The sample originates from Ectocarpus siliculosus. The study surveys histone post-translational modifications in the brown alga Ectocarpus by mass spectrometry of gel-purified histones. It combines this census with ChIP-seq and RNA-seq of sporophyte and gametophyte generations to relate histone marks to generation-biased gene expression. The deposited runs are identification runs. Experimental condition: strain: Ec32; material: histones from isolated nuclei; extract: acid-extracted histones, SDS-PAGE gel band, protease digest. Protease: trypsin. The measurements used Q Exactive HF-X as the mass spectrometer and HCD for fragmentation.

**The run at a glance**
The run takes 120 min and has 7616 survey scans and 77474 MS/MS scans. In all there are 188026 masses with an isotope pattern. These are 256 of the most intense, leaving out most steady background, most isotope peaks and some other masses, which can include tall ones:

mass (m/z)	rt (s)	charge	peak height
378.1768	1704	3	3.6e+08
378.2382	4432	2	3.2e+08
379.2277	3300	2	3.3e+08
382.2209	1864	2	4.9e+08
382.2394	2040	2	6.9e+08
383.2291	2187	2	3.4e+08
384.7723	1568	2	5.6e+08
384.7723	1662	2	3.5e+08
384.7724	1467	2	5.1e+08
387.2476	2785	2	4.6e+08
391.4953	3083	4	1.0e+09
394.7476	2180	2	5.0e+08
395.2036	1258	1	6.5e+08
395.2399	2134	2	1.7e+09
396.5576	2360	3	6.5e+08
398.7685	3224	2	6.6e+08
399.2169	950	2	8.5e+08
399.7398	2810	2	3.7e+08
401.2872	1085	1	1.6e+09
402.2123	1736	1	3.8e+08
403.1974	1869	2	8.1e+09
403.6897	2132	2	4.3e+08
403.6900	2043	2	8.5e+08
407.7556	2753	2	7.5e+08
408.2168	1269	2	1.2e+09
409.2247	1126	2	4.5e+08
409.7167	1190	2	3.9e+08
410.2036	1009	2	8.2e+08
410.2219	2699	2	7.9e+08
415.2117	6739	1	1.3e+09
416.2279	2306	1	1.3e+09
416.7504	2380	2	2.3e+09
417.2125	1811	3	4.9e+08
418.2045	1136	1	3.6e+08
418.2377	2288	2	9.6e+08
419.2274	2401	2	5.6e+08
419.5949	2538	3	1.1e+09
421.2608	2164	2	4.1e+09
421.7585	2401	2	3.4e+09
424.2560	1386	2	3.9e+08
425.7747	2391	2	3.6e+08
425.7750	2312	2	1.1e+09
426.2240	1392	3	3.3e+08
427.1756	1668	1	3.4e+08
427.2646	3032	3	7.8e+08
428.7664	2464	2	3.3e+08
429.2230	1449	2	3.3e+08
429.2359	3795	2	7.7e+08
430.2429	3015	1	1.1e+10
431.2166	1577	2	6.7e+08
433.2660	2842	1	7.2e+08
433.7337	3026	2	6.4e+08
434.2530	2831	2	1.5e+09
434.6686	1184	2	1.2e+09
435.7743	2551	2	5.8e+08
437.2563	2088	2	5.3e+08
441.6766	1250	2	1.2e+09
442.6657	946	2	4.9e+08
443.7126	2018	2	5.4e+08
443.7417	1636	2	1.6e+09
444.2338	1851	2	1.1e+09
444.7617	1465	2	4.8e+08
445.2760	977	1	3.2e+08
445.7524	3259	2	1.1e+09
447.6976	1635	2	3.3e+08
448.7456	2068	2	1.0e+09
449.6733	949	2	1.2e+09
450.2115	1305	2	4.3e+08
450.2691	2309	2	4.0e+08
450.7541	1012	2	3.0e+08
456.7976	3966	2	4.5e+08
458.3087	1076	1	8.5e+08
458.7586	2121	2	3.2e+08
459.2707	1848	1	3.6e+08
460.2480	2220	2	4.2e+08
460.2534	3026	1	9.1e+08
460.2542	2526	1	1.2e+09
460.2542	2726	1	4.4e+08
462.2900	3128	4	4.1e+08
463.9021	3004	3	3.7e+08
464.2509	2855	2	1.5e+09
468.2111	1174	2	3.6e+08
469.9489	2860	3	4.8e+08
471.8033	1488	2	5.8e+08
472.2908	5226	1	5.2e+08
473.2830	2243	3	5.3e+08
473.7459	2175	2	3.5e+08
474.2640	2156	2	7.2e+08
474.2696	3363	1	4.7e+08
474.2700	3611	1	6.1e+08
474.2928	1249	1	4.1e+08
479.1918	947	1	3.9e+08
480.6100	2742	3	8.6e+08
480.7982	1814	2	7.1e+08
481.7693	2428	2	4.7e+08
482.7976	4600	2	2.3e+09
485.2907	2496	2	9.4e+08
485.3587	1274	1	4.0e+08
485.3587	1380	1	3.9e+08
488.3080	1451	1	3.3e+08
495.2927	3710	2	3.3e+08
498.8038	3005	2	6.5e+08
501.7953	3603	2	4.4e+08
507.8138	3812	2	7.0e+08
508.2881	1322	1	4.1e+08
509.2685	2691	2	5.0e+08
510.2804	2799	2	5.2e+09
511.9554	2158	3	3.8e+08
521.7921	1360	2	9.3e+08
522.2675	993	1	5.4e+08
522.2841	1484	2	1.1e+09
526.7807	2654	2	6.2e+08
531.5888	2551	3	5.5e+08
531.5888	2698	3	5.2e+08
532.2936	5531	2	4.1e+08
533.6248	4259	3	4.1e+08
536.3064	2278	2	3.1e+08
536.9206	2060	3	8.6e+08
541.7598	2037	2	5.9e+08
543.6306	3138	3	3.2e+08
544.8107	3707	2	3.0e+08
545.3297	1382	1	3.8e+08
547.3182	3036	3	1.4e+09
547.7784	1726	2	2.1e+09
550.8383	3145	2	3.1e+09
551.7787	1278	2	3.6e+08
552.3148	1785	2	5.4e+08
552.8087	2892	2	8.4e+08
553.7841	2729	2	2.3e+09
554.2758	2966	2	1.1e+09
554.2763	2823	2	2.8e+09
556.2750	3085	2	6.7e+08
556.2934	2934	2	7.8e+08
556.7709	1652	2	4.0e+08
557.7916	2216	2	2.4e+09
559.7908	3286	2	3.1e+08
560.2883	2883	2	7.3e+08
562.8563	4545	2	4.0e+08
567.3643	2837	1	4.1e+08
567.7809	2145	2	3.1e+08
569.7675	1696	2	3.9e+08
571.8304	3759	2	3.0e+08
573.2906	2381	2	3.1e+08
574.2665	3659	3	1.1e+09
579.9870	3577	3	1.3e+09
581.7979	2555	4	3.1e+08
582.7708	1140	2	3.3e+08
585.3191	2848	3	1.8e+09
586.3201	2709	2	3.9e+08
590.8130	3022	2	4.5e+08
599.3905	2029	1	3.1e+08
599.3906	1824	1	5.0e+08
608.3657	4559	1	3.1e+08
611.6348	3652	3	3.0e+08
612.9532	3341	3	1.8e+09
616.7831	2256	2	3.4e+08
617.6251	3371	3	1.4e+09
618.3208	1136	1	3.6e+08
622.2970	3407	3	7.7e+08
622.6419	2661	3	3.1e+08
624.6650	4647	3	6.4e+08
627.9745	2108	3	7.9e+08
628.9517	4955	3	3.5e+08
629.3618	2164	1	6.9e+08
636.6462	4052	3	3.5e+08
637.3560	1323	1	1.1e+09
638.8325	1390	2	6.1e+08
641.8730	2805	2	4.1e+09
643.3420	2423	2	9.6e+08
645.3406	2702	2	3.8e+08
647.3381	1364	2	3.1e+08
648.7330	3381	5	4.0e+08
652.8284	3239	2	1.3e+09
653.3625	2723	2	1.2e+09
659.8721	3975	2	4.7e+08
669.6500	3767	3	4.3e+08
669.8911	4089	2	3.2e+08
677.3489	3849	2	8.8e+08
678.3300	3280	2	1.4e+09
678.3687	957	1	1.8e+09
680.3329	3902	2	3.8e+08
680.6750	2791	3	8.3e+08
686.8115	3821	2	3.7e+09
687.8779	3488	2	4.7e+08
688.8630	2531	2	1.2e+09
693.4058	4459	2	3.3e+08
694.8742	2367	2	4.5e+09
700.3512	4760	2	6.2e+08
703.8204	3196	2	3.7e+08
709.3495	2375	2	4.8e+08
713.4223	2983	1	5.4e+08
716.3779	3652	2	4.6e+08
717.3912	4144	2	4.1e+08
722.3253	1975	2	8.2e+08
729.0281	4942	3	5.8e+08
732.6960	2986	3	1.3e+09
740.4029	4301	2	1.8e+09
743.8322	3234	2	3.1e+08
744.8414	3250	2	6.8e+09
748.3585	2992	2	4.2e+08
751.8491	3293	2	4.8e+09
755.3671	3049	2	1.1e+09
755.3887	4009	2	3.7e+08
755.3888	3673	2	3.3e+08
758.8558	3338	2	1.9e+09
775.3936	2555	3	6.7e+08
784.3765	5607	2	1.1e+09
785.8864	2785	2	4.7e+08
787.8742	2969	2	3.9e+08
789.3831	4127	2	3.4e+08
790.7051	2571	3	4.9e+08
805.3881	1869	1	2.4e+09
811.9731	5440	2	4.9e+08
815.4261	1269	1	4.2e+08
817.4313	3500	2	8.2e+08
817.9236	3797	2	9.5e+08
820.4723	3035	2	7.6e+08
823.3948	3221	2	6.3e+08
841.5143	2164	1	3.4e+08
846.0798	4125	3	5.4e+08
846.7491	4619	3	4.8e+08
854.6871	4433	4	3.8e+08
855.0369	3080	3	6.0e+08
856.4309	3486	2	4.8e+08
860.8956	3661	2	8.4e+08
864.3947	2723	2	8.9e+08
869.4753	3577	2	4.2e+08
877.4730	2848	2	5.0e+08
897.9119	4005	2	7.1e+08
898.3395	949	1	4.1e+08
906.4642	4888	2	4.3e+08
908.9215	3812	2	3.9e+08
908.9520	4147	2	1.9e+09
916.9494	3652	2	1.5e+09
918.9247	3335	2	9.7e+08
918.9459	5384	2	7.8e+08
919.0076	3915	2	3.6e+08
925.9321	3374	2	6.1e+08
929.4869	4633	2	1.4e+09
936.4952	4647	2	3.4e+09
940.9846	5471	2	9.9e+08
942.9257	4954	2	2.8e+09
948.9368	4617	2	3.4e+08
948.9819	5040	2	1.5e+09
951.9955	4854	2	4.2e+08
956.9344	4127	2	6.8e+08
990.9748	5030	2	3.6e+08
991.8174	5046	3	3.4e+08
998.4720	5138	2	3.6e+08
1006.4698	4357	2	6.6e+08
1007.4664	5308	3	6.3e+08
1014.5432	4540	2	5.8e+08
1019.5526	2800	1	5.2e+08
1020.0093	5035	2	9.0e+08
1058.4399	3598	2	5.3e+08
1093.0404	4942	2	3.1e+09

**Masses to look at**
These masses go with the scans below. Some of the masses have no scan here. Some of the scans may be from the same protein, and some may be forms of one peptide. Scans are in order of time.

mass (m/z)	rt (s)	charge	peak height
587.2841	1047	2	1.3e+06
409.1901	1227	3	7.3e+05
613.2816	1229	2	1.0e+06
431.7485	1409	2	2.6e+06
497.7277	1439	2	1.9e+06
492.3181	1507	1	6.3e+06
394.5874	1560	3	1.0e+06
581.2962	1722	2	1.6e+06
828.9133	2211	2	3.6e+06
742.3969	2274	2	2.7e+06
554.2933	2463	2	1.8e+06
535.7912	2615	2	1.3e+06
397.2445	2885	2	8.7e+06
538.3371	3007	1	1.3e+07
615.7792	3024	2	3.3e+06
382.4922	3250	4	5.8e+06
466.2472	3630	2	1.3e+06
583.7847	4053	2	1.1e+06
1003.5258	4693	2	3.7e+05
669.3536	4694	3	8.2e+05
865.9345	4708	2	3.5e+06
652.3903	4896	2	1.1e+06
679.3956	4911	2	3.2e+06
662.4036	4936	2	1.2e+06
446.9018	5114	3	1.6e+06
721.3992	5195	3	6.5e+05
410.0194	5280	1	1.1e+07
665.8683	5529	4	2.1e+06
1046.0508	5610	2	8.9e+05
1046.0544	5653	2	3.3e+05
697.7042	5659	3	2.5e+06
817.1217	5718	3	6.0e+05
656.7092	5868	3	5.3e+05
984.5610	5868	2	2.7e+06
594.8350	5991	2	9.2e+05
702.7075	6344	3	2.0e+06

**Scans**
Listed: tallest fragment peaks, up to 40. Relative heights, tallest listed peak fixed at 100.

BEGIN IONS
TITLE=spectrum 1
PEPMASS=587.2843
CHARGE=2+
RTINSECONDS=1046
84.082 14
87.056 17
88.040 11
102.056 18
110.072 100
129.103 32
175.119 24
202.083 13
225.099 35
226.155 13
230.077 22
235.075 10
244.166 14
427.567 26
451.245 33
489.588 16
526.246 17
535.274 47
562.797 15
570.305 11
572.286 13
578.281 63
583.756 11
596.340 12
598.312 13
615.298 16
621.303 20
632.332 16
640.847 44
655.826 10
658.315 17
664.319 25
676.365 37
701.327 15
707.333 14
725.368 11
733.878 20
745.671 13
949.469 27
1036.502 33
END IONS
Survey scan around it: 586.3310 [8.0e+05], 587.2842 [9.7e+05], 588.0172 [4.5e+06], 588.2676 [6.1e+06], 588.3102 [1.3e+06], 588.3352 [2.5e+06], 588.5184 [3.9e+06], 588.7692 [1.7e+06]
Peaks accounted for:
87.056  N immonium
110.072  H immonium
175.119  y1
225.099  b2
578.281  parent-18(2+)
949.469  y9
1036.502  y10
Proposed peptide: HSNTNTGLSSR
How sure: favoured, 65%

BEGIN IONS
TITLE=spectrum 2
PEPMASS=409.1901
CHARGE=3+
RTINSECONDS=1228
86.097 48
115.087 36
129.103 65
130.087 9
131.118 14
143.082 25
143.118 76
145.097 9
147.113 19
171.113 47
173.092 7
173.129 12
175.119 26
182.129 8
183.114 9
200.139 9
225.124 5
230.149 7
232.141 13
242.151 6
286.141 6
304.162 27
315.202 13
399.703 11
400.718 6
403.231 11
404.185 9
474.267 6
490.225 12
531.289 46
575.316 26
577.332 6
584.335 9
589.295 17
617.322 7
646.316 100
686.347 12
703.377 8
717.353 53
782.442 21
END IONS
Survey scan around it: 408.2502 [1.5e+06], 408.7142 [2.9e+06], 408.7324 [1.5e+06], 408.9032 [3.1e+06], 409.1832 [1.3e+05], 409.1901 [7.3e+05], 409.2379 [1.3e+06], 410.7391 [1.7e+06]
Peaks accounted for:
175.119  y1
232.141  y2
404.185  y4
717.353  y7
Proposed peptide: QQHDVDVGDGR
How sure: probable, 90%

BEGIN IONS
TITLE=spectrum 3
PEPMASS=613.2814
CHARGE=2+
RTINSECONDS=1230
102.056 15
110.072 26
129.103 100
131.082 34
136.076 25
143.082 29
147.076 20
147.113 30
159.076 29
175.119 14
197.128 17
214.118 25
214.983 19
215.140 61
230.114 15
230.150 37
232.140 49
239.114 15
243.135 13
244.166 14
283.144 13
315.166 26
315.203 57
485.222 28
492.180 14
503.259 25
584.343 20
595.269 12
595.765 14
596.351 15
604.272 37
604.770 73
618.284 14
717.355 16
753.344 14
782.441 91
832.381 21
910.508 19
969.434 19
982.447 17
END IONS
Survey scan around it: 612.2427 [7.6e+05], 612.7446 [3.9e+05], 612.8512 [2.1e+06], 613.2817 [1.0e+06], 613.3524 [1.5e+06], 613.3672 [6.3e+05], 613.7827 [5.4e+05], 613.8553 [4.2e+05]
The same neutral mass as scan 2, in a different charge state and at about the same time. Recurring here: that scan's y1, y2 and y7.
Peaks accounted for:
110.072  H immonium
175.119  y1
232.140  y2
239.114  b2-18
485.222  y9(2+)
492.180  b4-17
503.259  y5
604.272  parent-18(2+)
604.770  parent-17(2+)
618.284  y6
717.355  y7
832.381  y8
969.434  y9
Proposed peptide: QQHDVDVGDGR
How sure: secure, 99%
Likely interfering peptide: AAATKPTPTAPAK (2+, m/z 612.85): b2 143.082, y1 147.113, b3 214.118, b4 315.166, y3 315.203, y6 584.343, y8 782.441

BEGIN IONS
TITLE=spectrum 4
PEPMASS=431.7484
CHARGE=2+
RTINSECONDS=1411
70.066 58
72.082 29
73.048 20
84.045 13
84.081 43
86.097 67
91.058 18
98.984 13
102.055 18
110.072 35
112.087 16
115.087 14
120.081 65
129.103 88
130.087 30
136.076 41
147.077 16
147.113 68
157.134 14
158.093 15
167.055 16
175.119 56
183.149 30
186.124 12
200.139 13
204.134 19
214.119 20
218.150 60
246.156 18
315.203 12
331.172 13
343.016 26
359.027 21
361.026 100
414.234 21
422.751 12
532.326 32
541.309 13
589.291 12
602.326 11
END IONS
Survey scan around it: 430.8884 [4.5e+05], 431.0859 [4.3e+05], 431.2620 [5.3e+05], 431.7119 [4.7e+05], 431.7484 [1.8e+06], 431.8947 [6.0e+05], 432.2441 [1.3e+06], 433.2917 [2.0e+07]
Peaks accounted for: none
Proposed peptide: unidentified

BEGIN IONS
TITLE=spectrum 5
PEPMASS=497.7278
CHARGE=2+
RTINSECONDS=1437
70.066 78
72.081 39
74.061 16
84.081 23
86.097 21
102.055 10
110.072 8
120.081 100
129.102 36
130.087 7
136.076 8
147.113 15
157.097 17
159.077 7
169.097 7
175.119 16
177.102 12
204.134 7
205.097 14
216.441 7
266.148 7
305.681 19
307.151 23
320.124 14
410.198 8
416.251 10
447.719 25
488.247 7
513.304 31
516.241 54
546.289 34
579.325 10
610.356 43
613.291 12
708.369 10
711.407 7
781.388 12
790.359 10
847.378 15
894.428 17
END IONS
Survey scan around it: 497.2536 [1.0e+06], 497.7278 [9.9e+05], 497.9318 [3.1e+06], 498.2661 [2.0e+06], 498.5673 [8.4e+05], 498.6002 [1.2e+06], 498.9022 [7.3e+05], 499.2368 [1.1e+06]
Peaks accounted for:
70.066  P immonium
84.081  K-17 immonium
102.055  E immonium
120.081  F immonium
129.102  y1-18
130.087  y1-17
147.113  y1
177.102  a2
204.134  y2
205.097  b2
320.124  b3
546.289  y6
790.359  y8
847.378  y9
Proposed peptide: FGDEPSSAGK
How sure: secure, 99%
Likely interfering peptide: KDSGGAPPATPPPATK (3+, m/z 497.93): y4 416.251, y5 513.304, b6 516.241, y6 610.356, b7 613.291, y7 711.407, b9 781.388

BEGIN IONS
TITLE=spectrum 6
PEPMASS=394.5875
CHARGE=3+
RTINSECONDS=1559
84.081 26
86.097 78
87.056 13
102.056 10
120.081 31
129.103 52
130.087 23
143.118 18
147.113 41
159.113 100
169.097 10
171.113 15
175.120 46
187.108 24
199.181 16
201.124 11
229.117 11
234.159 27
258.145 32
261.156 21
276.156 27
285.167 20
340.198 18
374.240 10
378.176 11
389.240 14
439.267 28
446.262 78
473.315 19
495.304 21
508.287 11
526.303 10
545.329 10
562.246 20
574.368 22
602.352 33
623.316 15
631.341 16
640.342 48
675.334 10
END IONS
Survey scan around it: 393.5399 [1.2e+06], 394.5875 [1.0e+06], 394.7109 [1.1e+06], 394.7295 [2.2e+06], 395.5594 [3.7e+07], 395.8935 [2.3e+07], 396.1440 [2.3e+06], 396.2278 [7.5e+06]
Peaks accounted for:
84.081  K-17 immonium
86.097  L/I immonium
175.120  y1
285.167  b2
473.315  y4
495.304  b4
574.368  y5
Proposed peptide: RQPIITGIKR
How sure: secure, 99%
Likely interfering peptide: KPNVSNVGLEK (3+, m/z 395.56): y1 147.113, y2 276.156, b3 340.198, y3 389.240, b4 439.267, y4 446.262, y5 545.329, b6 640.342

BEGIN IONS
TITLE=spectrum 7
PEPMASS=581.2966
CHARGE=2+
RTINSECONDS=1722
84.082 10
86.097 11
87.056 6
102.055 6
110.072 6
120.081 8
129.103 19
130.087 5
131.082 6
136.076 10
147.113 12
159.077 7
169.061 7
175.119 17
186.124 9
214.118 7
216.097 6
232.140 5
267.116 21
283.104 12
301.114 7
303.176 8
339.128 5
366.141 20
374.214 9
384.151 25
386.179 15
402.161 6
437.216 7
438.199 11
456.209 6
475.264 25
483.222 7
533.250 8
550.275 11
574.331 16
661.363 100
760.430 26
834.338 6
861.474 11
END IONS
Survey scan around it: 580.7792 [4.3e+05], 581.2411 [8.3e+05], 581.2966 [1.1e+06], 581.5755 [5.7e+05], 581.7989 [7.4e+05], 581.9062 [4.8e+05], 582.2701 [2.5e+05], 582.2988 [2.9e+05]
Peaks accounted for:
87.056  N immonium
102.055  a1
159.077  a2
169.061  b2-18
175.119  y1
216.097  int(NT)
232.140  y2
283.104  b3-18
301.114  b3
303.176  y3
374.214  y4
384.151  b4-18
402.161  b4
475.264  y5
483.222  b5-18
574.331  y6
661.363  y7
760.430  y8
861.474  y9
Proposed peptide: EGNTVSVTAAGR
How sure: secure, 99%

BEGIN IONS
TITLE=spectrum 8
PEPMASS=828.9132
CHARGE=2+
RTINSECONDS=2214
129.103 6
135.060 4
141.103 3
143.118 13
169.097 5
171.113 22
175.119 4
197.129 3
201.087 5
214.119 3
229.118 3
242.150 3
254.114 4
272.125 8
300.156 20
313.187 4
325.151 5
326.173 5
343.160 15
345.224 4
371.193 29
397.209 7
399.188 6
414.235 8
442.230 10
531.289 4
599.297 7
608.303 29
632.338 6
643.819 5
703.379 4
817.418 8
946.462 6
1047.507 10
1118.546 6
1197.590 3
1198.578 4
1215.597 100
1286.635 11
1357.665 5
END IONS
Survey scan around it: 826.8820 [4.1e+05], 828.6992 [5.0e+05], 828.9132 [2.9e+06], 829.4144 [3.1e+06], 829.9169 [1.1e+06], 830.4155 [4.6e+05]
Peaks accounted for:
141.103  int(AP-28)
143.118  a2
169.097  int(AP)
171.113  b2
175.119  y1
201.087  int(EA)
229.118  int(VE)
254.114  int(EAA-18)
272.125  int(EAA)
300.156  b3
345.224  y3
371.193  b4
399.188  int(PATE)
414.235  a5
442.230  b5
531.289  y5
599.297  y12-18(2+)
608.303  y12(2+)
632.338  y6
643.819  y13(2+)
703.379  y7
817.418  y8
946.462  y9
1047.507  y10
1118.546  y11
1197.590  y12-18
1198.578  y12-17
1215.597  y12
1286.635  y13
1357.665  y14
Proposed peptide: AVEAAPATENATGEVAR
How sure: secure, 99%

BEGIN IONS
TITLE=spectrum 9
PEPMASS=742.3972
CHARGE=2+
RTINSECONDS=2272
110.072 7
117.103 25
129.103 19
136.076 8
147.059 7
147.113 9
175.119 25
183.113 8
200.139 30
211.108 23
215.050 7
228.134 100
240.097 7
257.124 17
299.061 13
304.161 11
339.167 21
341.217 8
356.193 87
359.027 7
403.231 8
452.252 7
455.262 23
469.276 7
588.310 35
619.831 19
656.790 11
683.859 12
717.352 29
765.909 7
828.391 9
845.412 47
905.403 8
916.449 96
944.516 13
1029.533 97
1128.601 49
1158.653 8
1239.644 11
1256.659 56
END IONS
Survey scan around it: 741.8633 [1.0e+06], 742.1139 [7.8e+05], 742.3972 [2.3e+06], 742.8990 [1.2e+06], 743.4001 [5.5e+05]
Peaks accounted for:
175.119  y1
200.139  a2
211.108  b2-17
228.134  b2
257.124  int(QQ)
304.161  y2
339.167  b3-17
341.217  int(QVL)
356.193  b3
403.231  y3
455.262  b4
469.276  int(QQVL)
588.310  y5
619.831  y11-18(2+)
683.859  y12-18(2+)
717.352  y6
828.391  y7-17
845.412  y7
916.449  y8
1029.533  y9
1128.601  y10
1239.644  y11-17
1256.659  y11
Proposed peptide: VQQVLAQEGQVER
How sure: secure, 99%

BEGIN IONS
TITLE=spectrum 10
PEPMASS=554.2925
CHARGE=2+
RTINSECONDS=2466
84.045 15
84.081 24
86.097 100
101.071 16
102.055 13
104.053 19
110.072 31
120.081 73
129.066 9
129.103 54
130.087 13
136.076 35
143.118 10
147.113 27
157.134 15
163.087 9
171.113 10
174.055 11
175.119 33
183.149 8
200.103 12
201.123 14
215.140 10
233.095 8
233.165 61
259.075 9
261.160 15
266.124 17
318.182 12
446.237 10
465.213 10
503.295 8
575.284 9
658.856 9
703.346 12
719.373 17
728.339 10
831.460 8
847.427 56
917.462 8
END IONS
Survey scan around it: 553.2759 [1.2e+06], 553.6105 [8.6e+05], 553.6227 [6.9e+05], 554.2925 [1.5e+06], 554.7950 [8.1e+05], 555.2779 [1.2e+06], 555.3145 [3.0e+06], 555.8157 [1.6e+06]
Peaks accounted for:
84.045  E-18 immonium
86.097  L/I immonium
101.071  int(GA-28)
102.055  E immonium
120.081  F immonium
129.066  int(GA)
143.118  int(LG-28)
171.113  int(LG)
175.119  y1
233.165  a2
261.160  b2
318.182  b3
503.295  y5
719.373  y7
847.427  y9
Proposed peptide: FLGASESAAVR
How sure: secure, 99%

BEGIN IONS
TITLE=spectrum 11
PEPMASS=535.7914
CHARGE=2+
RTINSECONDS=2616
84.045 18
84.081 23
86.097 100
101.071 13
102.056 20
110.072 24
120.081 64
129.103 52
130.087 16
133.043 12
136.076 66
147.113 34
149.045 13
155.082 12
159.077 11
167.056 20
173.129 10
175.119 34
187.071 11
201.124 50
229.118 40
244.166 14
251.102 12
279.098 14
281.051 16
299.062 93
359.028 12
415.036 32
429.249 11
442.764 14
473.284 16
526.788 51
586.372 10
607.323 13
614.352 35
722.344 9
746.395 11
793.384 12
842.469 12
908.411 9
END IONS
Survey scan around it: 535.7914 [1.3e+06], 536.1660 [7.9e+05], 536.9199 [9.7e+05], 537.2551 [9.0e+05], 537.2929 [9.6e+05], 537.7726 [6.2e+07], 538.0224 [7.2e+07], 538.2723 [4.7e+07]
Peaks accounted for:
84.045  Q-17 immonium
86.097  L/I immonium
101.071  a1
133.043  C(cam) immonium
175.119  y1
473.284  y4
526.788  parent-18(2+)
586.372  y5
746.395  y6
Proposed peptide: QPVC(cam)LAINR
How sure: secure, 99%
Likely interfering peptide: YDADGFVER (2+, m/z 536.24): b2 279.098, y5 607.323, y6 722.344, y7 793.384, y8 908.411

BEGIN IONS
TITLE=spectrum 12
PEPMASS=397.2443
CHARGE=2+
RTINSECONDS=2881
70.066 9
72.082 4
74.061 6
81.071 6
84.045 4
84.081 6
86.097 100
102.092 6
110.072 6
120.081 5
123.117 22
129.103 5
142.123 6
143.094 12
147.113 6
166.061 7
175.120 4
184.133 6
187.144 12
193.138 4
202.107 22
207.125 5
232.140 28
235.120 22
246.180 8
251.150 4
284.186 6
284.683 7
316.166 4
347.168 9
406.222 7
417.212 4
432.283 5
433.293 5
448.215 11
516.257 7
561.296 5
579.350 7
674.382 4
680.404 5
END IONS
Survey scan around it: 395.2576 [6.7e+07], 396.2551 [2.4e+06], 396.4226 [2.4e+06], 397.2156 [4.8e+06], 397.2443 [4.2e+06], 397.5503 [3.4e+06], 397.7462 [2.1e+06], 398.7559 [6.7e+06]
Peaks accounted for:
72.082  V immonium
74.061  T immonium
84.081  K-17 immonium
86.097  L/I immonium
120.081  F immonium
129.103  y1-18
147.113  y1
187.144  a2
246.180  y2
432.283  y4
579.350  y5
680.404  y6
Proposed peptide: ITFSVVK
How sure: secure, 99%

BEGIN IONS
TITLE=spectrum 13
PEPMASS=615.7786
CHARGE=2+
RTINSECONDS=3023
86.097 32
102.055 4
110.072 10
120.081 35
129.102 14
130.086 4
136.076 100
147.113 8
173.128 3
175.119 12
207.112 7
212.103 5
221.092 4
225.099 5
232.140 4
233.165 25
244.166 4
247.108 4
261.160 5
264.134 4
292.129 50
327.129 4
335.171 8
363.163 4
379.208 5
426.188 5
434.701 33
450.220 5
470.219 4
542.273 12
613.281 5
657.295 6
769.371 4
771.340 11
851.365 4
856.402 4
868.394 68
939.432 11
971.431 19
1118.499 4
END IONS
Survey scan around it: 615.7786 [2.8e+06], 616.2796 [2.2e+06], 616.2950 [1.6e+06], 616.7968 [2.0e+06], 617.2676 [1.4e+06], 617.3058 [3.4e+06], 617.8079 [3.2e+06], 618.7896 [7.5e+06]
Peaks accounted for:
120.081  F immonium
136.076  Y immonium
175.119  y1
212.103  int(PN)
221.092  int(GY)
232.140  y2
264.134  a3
292.129  b3
327.129  int(PND)
335.171  a4
363.163  b4
379.208  y3
426.188  y7-17(2+)
434.701  y7(2+)
470.219  y8(2+)
542.273  y4
657.295  y5
771.340  y6
851.365  y7-17
868.394  y7
939.432  y8
Proposed peptide: AGYAPNDYFGR
How sure: secure, 99%

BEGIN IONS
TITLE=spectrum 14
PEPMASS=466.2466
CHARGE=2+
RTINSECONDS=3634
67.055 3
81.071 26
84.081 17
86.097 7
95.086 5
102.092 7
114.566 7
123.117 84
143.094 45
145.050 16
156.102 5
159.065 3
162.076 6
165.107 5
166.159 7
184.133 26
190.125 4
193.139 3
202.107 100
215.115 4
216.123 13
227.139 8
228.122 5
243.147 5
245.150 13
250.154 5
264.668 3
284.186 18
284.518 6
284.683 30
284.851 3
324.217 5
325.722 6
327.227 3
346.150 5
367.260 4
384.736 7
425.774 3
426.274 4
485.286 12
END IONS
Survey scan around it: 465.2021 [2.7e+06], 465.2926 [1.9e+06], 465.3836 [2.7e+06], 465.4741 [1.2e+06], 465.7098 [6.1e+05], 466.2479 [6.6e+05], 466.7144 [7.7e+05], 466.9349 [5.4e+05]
Peaks accounted for:
84.081  K-17 immonium
86.097  L/I immonium
Proposed peptide: ELGLDAWK
How sure: uncertain, 45%

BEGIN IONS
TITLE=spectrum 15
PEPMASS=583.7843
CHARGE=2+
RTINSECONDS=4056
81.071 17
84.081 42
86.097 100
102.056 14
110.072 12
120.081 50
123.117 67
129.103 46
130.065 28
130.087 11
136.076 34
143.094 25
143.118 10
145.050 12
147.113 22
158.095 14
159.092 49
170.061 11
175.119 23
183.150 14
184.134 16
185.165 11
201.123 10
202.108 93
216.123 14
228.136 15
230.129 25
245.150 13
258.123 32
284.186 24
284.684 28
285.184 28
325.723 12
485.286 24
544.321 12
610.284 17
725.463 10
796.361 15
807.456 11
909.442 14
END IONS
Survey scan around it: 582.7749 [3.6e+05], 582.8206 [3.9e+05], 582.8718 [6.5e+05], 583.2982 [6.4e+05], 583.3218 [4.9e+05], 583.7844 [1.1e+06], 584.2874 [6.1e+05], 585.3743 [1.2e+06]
Peaks accounted for:
84.081  K-17 immonium
86.097  L/I immonium
129.103  y1-18
130.087  y1-17
136.076  Y immonium
147.113  y1
159.092  W immonium
201.123  y2-17
230.129  a2
258.123  b2
610.284  y5
796.361  y6
909.442  y7
Proposed peptide: WALWYDNAK
How sure: secure, 99%

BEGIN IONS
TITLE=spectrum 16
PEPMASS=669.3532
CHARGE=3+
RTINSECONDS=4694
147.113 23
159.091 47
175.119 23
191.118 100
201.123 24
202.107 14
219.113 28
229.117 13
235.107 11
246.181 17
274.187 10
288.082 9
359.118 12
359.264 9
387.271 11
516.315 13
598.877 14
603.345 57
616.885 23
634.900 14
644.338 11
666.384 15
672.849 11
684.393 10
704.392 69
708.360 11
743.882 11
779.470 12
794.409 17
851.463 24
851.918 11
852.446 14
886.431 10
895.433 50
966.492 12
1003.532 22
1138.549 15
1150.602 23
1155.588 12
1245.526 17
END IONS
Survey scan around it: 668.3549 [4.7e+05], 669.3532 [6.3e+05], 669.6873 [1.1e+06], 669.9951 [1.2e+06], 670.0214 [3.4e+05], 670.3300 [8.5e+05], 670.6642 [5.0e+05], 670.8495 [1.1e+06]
Peaks accounted for:
175.119  y1
201.123  a2
229.117  b2
274.187  y2
288.082  int(GDD)
359.118  int(AGDD)
387.271  y3
516.315  y4
603.345  y5
666.384  b6-18
684.393  b6
704.392  y6
779.470  b7-18
851.463  y7
966.492  y8
1003.532  parent(2+)
1138.549  y10
1155.588  b11
Proposed peptide: EVLKDVLAGDDFTSELVR
How sure: secure, 99%

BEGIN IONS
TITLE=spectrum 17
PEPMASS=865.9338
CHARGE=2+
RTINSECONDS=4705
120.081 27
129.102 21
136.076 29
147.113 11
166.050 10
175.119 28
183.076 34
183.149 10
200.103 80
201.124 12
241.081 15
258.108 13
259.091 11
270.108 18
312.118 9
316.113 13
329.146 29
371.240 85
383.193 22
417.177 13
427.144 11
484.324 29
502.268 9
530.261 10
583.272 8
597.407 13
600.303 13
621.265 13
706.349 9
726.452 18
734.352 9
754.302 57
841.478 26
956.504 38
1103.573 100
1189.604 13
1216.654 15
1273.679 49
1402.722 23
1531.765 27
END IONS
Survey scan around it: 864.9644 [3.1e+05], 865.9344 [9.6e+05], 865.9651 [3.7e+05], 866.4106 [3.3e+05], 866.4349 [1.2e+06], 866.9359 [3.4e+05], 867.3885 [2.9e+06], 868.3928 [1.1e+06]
Peaks accounted for:
120.081  F immonium
175.119  y1
183.076  b2-17
200.103  b2
241.081  int(EE-18)
258.108  int(QE)
259.091  int(EE)
312.118  b3-17
316.113  int(EEG)
329.146  b3
371.240  y3
484.324  y4
597.407  y5
726.452  y6
841.478  y7
956.504  y8
1103.573  y9
1216.654  y10
1273.679  y11
1402.722  y12
1531.765  y13
Proposed peptide: AQEEGIFDDEILPVR
How sure: secure, 99%

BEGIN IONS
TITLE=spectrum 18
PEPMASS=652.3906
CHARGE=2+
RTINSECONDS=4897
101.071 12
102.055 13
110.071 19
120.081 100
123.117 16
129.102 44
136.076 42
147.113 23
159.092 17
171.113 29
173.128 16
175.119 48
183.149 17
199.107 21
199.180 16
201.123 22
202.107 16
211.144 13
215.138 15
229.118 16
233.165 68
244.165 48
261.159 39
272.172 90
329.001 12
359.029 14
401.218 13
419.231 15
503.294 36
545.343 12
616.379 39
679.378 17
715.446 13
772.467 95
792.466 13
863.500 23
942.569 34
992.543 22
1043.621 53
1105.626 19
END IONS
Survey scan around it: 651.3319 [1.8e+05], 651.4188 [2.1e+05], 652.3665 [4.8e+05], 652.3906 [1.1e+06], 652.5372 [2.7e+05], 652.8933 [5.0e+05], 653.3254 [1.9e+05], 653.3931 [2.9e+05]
Peaks accounted for:
101.071  Q immonium
110.071  H immonium
129.102  y1-18
147.113  y1
244.165  y2
545.343  y10(2+)
Proposed peptide: VDIAGHILLQPK
How sure: uncertain, 40%
Lower-ranked matches: IISAFGVGKAGRK (outside chance, 10%)
The evidence is split between these peptides.

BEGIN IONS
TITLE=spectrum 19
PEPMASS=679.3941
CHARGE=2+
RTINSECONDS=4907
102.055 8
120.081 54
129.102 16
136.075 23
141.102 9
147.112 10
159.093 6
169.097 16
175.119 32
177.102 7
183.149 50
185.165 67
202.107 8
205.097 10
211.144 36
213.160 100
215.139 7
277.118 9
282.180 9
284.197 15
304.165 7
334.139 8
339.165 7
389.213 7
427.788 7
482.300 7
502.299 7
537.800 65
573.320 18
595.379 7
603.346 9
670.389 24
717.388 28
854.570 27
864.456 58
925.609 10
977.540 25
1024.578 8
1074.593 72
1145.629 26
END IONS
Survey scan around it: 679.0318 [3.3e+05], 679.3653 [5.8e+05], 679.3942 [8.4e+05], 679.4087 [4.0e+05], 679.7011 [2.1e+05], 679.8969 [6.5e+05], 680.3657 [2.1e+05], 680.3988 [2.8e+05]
Peaks accounted for:
120.081  F immonium
141.102  int(AP-28)
169.097  int(AP)
175.119  y1
183.149  int(PL-28)
185.165  a2
211.144  int(PL)
213.160  b2
215.139  int(TL)
282.180  int(LAP)
284.197  b3
389.213  y3
502.299  y4
537.800  y9(2+)
573.320  y10(2+)
603.346  y5
670.389  parent-18(2+)
717.388  y6
864.456  y7
977.540  y8
1074.593  y9
1145.629  y10
Proposed peptide: VLAPLFNTLVDR
How sure: secure, 99%

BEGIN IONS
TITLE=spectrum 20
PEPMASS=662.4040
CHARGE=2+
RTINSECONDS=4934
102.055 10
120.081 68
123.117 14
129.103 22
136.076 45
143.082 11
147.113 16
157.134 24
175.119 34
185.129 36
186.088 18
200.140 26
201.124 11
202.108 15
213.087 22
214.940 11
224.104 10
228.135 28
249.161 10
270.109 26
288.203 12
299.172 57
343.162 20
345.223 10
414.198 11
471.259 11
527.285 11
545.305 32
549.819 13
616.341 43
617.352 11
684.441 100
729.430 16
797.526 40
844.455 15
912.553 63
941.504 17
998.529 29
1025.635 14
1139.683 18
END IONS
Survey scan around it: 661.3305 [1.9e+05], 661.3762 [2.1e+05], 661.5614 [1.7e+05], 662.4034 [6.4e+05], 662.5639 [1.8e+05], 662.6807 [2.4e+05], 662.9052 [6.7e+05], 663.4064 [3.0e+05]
Peaks accounted for:
157.134  a2
175.119  y1
185.129  b2
186.088  int(AN)
200.140  int(NL-28)
201.124  int(SL)
228.135  int(NL)
288.203  y2
299.172  b3
343.162  int(NLD)
414.198  int(ANLD)
527.285  b5
684.441  y6
797.526  y7
912.553  y8
1025.635  y9
1139.683  y10
Proposed peptide: IANLDLPSLVIR
How sure: secure, 99%

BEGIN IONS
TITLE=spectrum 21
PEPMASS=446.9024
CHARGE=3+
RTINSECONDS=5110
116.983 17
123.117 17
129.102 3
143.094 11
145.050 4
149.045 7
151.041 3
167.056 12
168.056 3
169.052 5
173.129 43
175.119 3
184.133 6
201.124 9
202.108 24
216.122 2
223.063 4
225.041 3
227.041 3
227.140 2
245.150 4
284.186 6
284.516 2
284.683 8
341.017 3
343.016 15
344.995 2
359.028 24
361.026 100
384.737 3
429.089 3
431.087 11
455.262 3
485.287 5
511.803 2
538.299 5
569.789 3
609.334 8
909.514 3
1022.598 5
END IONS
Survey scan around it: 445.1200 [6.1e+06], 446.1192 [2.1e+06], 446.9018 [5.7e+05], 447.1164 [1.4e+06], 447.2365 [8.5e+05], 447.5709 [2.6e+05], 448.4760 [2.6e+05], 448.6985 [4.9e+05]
Peaks accounted for: none
Proposed peptide: unassigned

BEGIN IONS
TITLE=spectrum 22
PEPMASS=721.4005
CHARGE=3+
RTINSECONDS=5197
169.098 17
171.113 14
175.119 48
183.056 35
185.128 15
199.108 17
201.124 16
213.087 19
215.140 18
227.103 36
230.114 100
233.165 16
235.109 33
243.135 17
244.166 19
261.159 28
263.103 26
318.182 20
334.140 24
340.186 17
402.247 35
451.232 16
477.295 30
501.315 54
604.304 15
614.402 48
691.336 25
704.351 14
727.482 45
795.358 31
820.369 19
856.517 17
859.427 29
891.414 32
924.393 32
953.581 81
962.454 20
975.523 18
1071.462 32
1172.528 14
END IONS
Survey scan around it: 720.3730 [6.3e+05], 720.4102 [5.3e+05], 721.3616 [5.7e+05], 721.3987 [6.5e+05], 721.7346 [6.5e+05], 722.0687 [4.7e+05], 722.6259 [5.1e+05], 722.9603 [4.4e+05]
Peaks accounted for:
171.113  b2
175.119  y1
318.182  b3
340.186  int(PEL)
402.247  y3
451.232  int(GFFV)
477.295  y8(2+)
501.315  y4
614.402  y5
727.482  y6
856.517  y7
953.581  y8
Proposed peptide: IGFFVVDKDSTPELLVLNR
How sure: secure, 99%

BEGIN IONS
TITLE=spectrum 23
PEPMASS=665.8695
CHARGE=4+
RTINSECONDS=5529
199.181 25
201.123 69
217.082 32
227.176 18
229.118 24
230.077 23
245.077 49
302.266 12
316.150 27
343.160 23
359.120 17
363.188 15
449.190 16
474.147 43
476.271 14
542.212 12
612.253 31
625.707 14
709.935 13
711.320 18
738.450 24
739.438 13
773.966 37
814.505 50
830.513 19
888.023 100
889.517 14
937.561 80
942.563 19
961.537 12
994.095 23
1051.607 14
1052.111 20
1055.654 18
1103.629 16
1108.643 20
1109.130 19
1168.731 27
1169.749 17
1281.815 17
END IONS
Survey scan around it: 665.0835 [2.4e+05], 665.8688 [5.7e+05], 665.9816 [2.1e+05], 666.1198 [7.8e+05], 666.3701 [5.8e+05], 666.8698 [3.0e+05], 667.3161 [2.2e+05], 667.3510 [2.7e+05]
Peaks accounted for:
199.181  int(IL-28)
201.123  b2
217.082  int(SE)
227.176  int(IL)
229.118  int(LD)
230.077  int(ND)
245.077  int(DE)
316.150  b3
343.160  int(NDL)
359.120  int(DEN)
363.188  y3
474.147  int(DEND)
476.271  y4
542.212  b5-17
709.935  y12(2+)
738.450  y13(2+)
773.966  y14(2+)
814.505  y7
830.513  y15(2+)
888.023  y16(2+)
937.561  y17(2+)
942.563  y8
994.095  y18(2+)
1051.607  y19(2+)
1052.111  y19(2+) iso1
1055.654  y9
1108.643  y20(2+)
1168.731  y10
1281.815  y11
Proposed peptide: SLDENDLVDIAGHILLQPKILSEK
How sure: secure, 99%

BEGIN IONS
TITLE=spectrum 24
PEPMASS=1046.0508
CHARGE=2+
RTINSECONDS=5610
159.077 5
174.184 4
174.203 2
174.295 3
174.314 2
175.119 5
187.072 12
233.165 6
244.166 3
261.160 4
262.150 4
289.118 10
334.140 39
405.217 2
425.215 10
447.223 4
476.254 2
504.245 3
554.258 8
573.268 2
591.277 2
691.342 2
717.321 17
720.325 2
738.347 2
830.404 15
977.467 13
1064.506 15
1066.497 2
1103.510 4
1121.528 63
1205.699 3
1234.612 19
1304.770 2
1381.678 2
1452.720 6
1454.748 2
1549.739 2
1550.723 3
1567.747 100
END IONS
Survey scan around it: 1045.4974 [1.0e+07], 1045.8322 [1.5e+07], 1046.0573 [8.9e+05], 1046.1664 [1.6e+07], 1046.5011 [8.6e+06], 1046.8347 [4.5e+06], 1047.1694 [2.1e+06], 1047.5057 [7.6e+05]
Peaks accounted for: none
Proposed peptide: unidentified

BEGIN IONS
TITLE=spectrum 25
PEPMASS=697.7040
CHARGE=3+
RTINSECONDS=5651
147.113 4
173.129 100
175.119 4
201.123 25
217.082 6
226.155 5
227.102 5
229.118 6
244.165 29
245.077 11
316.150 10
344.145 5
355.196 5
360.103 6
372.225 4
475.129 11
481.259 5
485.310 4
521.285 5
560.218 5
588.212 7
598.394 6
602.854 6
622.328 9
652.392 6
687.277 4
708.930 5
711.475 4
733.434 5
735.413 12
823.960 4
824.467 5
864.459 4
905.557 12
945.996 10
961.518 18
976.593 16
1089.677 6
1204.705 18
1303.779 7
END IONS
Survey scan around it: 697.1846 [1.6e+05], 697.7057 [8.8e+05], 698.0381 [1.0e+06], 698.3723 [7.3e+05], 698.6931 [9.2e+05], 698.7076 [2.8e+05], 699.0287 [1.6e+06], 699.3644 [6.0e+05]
Relative to scan 23, this peptide measures about 569.36 Da lighter. The peaks in common include scan 23's b2 and b3. Moved by the same mass, divided by the ion's charge: scan 23's y20(2+) to 823.960 (y15(2+) here).
Peaks accounted for:
147.113  y1
173.129  a2
201.123  b2
217.082  int(DE-28)
226.155  y2-18
229.118  int(LD)
244.165  y2
245.077  int(DE)
316.150  b3
344.145  int(N(deam)DL)
355.196  y3-17
360.103  int(DEN(deam))
372.225  y3
475.129  int(DEN(deam)D)
485.310  y4
560.218  b5
598.394  y5
602.854  y11(2+)
652.392  y12(2+)
708.930  y13(2+)
711.475  y6
823.960  y15(2+)
824.467  y15(2+) iso1
905.557  y8
945.996  y17(2+)
976.593  y9
1089.677  y10
1204.705  y11
1303.779  y12
Proposed peptide: SLDEN(deam)DLVDIAGHILLQPK
How sure: secure, 99%

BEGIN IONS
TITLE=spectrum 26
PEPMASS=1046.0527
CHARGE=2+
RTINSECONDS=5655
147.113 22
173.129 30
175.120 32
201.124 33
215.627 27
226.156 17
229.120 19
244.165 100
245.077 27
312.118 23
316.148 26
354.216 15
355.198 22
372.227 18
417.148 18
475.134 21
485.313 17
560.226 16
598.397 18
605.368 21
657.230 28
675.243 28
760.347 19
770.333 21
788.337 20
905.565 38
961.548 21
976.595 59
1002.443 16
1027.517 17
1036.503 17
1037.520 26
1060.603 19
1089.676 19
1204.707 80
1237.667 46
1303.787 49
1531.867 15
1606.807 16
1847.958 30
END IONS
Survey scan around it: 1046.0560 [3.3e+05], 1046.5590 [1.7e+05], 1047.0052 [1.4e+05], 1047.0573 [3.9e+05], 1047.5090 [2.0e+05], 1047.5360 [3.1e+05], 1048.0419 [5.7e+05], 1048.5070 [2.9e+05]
The same neutral mass as scan 25, in a different charge state and at about the same time. Recurring here: that scan's y3, y4, y5, y8, y9, y10, y11 and y12.
Peaks accounted for:
147.113  y1
173.129  a2
201.124  b2
226.156  y2-18
229.120  int(LD)
244.165  y2
245.077  int(DE)
316.148  b3
354.216  y3-18
355.198  y3-17
372.227  y3
475.134  int(DEN(deam)D)
485.313  y4
560.226  b5
598.397  y5
657.230  b6-18
675.243  b6
770.333  b7-18
788.337  b7
905.565  y8
976.595  y9
1002.443  b9
1037.520  parent-17(2+)
1089.676  y10
1204.707  y11
1303.787  y12
1531.867  y14
1606.807  b15
1847.958  b17
Proposed peptide: SLDEN(deam)DLVDIAGHILLQPK
How sure: secure, 98%

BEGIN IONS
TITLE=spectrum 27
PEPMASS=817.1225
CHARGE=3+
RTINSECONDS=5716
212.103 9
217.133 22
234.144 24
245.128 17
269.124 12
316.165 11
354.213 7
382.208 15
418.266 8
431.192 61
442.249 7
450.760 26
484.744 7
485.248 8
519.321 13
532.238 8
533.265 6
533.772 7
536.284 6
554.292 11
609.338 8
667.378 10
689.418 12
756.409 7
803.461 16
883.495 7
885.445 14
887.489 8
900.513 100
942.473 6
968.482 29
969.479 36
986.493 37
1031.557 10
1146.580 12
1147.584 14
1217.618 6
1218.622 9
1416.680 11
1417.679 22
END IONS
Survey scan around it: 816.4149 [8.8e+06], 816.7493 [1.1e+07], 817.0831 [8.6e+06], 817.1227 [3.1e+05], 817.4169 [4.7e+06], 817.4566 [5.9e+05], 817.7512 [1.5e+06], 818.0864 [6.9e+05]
Peaks accounted for:
887.489  y19(2+)
Proposed peptide: SYAVVGVPPEVMGIGPAVAIPAAVGK
How sure: uncertain, 50%
Likely interfering peptide: LPGNLNFETPFADMPNGLTAISK (3+, m/z 816.41): y2 234.144, b4 382.208, y4 418.266, b6 609.338, y7 689.418, b7 756.409, y8 803.461, b8 885.445, y9 900.513, b9 986.493, y10 1031.557, y11 1146.580, y12 1217.618, b13 1416.680

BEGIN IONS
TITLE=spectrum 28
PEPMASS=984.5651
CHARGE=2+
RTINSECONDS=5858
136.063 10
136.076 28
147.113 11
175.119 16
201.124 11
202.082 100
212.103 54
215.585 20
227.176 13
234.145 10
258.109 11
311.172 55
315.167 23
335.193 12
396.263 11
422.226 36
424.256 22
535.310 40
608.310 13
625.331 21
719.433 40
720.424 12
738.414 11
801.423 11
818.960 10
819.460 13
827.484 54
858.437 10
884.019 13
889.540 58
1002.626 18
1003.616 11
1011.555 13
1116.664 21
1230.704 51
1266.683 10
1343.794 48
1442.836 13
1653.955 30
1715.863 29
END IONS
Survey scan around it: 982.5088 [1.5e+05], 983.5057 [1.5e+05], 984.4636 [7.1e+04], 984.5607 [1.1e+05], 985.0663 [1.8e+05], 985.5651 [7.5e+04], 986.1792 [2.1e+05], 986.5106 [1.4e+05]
Peaks accounted for:
147.113  y1
201.124  int(LS)
202.082  b2
212.103  int(PN)
227.176  int(IL)
234.145  y2
311.172  int(PNV)
315.167  b3
335.193  y3
422.226  y4
424.256  int(LPNV)
535.310  y5
608.310  b6-17
625.331  b6
719.433  y7
738.414  b7
827.484  y16(2+)
884.019  y17(2+)
889.540  y9
1002.626  y10
1116.664  y11
1230.704  y12
1343.794  y13
1653.955  y16
Proposed peptide: SNLPNVLNNLGIAILSTSK
How sure: secure, 99%

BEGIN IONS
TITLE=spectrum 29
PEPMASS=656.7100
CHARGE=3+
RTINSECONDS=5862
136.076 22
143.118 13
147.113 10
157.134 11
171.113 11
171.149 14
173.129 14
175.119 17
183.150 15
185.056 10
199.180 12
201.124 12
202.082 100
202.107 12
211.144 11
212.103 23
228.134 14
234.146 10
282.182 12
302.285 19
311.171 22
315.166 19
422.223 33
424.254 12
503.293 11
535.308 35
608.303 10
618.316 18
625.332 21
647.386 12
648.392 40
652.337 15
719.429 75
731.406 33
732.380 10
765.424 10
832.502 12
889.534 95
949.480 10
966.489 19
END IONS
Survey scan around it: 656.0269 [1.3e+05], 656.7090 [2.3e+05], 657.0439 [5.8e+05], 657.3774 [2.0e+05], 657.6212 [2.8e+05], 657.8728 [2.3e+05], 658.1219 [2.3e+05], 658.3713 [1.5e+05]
The same neutral mass as scan 28, at another charge and at about the same time. The peaks in common include that scan's b3, b6, y1, y2, y4, y5, y7 and y9.
Peaks accounted for:
143.118  int(LG-28)
147.113  y1
171.113  int(LG)
173.129  int(LS-28)
183.150  int(LP-28)
185.056  b2-17
201.124  int(LS)
202.082  b2
211.144  int(LP)
212.103  int(PN)
228.134  int(NL)
234.146  y2
311.171  int(PNV)
315.166  b3
422.223  y4
424.254  int(LPNV)
535.308  y5
608.303  b6-17
625.332  b6
648.392  y6
652.337  int(PNVLNN)
719.429  y7
889.534  y9
949.480  b9-17
966.489  b9
Proposed peptide: SNLPNVLNNLGIAILSTSK
How sure: secure, 99%

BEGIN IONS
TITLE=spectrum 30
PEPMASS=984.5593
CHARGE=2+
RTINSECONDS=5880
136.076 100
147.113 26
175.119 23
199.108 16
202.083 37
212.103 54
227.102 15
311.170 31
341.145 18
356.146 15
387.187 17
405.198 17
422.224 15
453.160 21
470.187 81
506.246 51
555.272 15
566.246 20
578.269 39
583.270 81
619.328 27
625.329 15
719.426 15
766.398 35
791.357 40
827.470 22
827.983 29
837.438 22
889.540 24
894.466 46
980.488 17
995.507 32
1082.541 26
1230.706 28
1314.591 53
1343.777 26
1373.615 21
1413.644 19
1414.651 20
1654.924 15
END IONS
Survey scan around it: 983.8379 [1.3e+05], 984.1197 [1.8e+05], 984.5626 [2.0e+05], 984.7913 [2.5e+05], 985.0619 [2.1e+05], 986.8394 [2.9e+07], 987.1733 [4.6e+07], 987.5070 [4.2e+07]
Same neutral mass as scan 29, at another charge and at about the same time. The peaks in common include scan 29's b2, b6, y1, y4, y7 and y9.
Peaks accounted for:
147.113  y1
202.083  b2
405.198  y4-17
422.224  y4
625.329  b6
719.426  y7
827.470  y16(2+)
889.540  y9
1230.706  y12
1343.777  y13
Proposed peptide: SNLPNVLNNLGIAILSTSK
How sure: probable, 90%

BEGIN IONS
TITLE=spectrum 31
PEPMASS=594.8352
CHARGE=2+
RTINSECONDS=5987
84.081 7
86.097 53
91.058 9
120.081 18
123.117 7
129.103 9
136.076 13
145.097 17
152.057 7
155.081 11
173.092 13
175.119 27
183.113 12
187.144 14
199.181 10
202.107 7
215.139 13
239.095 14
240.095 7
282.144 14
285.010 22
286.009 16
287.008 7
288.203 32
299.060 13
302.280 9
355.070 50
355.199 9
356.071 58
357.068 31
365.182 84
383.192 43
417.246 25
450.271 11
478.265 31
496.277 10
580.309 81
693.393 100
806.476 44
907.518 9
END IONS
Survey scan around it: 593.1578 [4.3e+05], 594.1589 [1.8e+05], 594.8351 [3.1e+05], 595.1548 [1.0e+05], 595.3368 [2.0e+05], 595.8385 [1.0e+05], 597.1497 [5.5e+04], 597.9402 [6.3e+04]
Peaks accounted for:
86.097  L/I immonium
136.076  Y immonium
145.097  int(AT-28)
155.081  int(AT-18)
173.092  int(AT)
175.119  y1
183.113  a2
187.144  int(TL-28)
215.139  int(TL)
282.144  b3
288.203  y2
355.199  a4
365.182  b4-18
383.192  b4
417.246  y3
478.265  b5-18
496.277  b5
580.309  y4
693.393  y5
806.476  y6
907.518  y7
Proposed peptide: (pyro)-QVATLLYELR
How sure: secure, 99%

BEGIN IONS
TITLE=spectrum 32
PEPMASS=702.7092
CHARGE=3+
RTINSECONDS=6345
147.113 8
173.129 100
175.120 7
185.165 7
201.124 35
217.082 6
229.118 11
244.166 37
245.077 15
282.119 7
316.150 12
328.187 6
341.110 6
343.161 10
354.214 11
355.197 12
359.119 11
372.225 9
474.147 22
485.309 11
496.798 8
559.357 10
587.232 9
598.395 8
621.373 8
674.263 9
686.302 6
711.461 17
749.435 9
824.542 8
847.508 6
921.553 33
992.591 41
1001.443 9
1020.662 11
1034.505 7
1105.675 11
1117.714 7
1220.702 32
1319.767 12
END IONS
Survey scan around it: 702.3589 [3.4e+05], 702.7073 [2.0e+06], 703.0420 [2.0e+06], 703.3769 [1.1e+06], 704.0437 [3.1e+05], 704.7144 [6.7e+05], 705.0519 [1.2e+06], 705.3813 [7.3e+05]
Against scan 26, this peptide measures about 15.01 Da heavier. Shared peaks include scan 26's b2, b3, y1, y2, y3, y4 and y5.
Peaks accounted for:
147.113  y1
173.129  a2
201.124  b2
217.082  int(DE-28)
229.118  int(LD)
244.166  y2
245.077  int(DE)
282.119  int(AGH(ox))
316.150  b3
328.187  int(DLV)
341.110  int(DEN-18)
343.161  int(NDL)
354.214  y3-18
355.197  y3-17
359.119  int(DEN)
372.225  y3
474.147  int(DEND)
485.309  y4
496.798  y9(2+)
598.395  y5
674.263  b6
847.508  y7-17
921.553  y8
992.591  y9
1001.443  b9
1105.675  y10
1220.702  y11
1319.767  y12
Proposed peptide: SLDENDLVDIAGH(ox)ILLQPK
How sure: favoured, 70%

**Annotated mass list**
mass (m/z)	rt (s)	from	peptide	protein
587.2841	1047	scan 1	HSNTNTGLSSR (uncertain)	Uncharacterized protein (D8LTK7), if the peptide is right
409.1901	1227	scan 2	QQHDVDVGDGR	Uncharacterized protein (D8LTK7)
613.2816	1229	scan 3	QQHDVDVGDGR	Uncharacterized protein (D8LTK7)
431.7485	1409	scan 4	unlabelled	-
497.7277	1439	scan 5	FGDEPSSAGK	GSS
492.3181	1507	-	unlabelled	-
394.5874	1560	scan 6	RQPIITGIKR	rps8
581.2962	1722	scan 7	EGNTVSVTAAGR	Uncharacterized protein (D8LTK7)
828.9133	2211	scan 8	AVEAAPATENATGEVAR	EIF4E
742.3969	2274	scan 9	VQQVLAQEGQVER	GSS
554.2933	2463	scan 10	FLGASESAAVR	GSS
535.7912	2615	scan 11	QPVC(cam)LAINR	GSS
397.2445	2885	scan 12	ITFSVVK	rps8
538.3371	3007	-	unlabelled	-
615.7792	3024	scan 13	AGYAPNDYFGR	GSS
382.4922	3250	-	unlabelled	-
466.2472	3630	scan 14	ELGLDAWK (only a guess)	ACAA, if the peptide is right
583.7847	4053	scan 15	WALWYDNAK	EIF4E
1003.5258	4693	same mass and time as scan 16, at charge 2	EVLKDVLAGDDFTSELVR	GSS
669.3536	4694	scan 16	EVLKDVLAGDDFTSELVR	GSS
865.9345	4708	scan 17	AQEEGIFDDEILPVR	ACAA
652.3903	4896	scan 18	VDIAGHILLQPK (only a guess)	psbV, if the peptide is right
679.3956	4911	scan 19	VLAPLFNTLVDR	GSS
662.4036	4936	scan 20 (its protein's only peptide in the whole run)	IANLDLPSLVIR	Alpha/beta hydrolase fold-5 domain-containing protein (D7FW29) (rests on one peptide)
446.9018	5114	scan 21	unlabelled	-
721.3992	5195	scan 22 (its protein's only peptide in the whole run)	IGFFVVDKDSTPELLVLNR	GLNRS (rests on one peptide)
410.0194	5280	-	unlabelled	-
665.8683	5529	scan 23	SLDENDLVDIAGHILLQPKILSEK	psbV
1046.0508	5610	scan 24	unlabelled	-
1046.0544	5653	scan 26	SLDEN(deam)DLVDIAGHILLQPK	psbV
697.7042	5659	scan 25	SLDEN(deam)DLVDIAGHILLQPK	psbV
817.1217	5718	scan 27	SYAVVGVPPEVMGIGPAVAIPAAVGK (only a guess)	ACAA, if the peptide is right
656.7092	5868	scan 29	SNLPNVLNNLGIAILSTSK	rps8
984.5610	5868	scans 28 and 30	SNLPNVLNNLGIAILSTSK	rps8
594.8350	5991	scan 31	(pyro)-QVATLLYELR	ACAA
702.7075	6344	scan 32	SLDENDLVDIAGH(ox)ILLQPK (uncertain)	psbV, if the peptide is right

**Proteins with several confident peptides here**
- Scans 2, 3 and 7: 2 peptides of Uncharacterized protein (Esi_0009_0011, D8LTK7). These scans cover residues 263-273 and 440-451 of its 468 residues. Scan 1 may belong here too.
- Scans 5, 9, 10, 11, 13, 16 and 19: 7 peptides of Glutathione synthetase (GSS, D8LRH4). These scans cover residues 64-75, 85-102, 115-123, 170-179, 299-309 and 339-362 of its 510 residues.
- Scans 6, 12, 28, 29 and 30: 3 peptides of 30S ribosomal protein S8 (rps8, D1J739). These scans cover residues 31-37, 70-79 and 92-110 of its 132 residues.
- Scans 8 and 15: 2 peptides of Eukaryotic initiation factor 4E (EIF4E, D8LDC6). These scans cover residues 2-18 and 25-33 of its 202 residues.
- Scans 17 and 31: 2 peptides of acetyl-CoA C-acyltransferase (ACAA, D7FX87). These scans cover residues 191-205 and 347-356 of its 383 residues. Scans 14 and 27 may belong here too.
- Scans 23, 25 and 26: 2 peptides of Photosystem II extrinsic protein V (psbV, D1J771). These scans cover residues 130-153 of its 161 residues. Scans 18 and 32 may belong here too.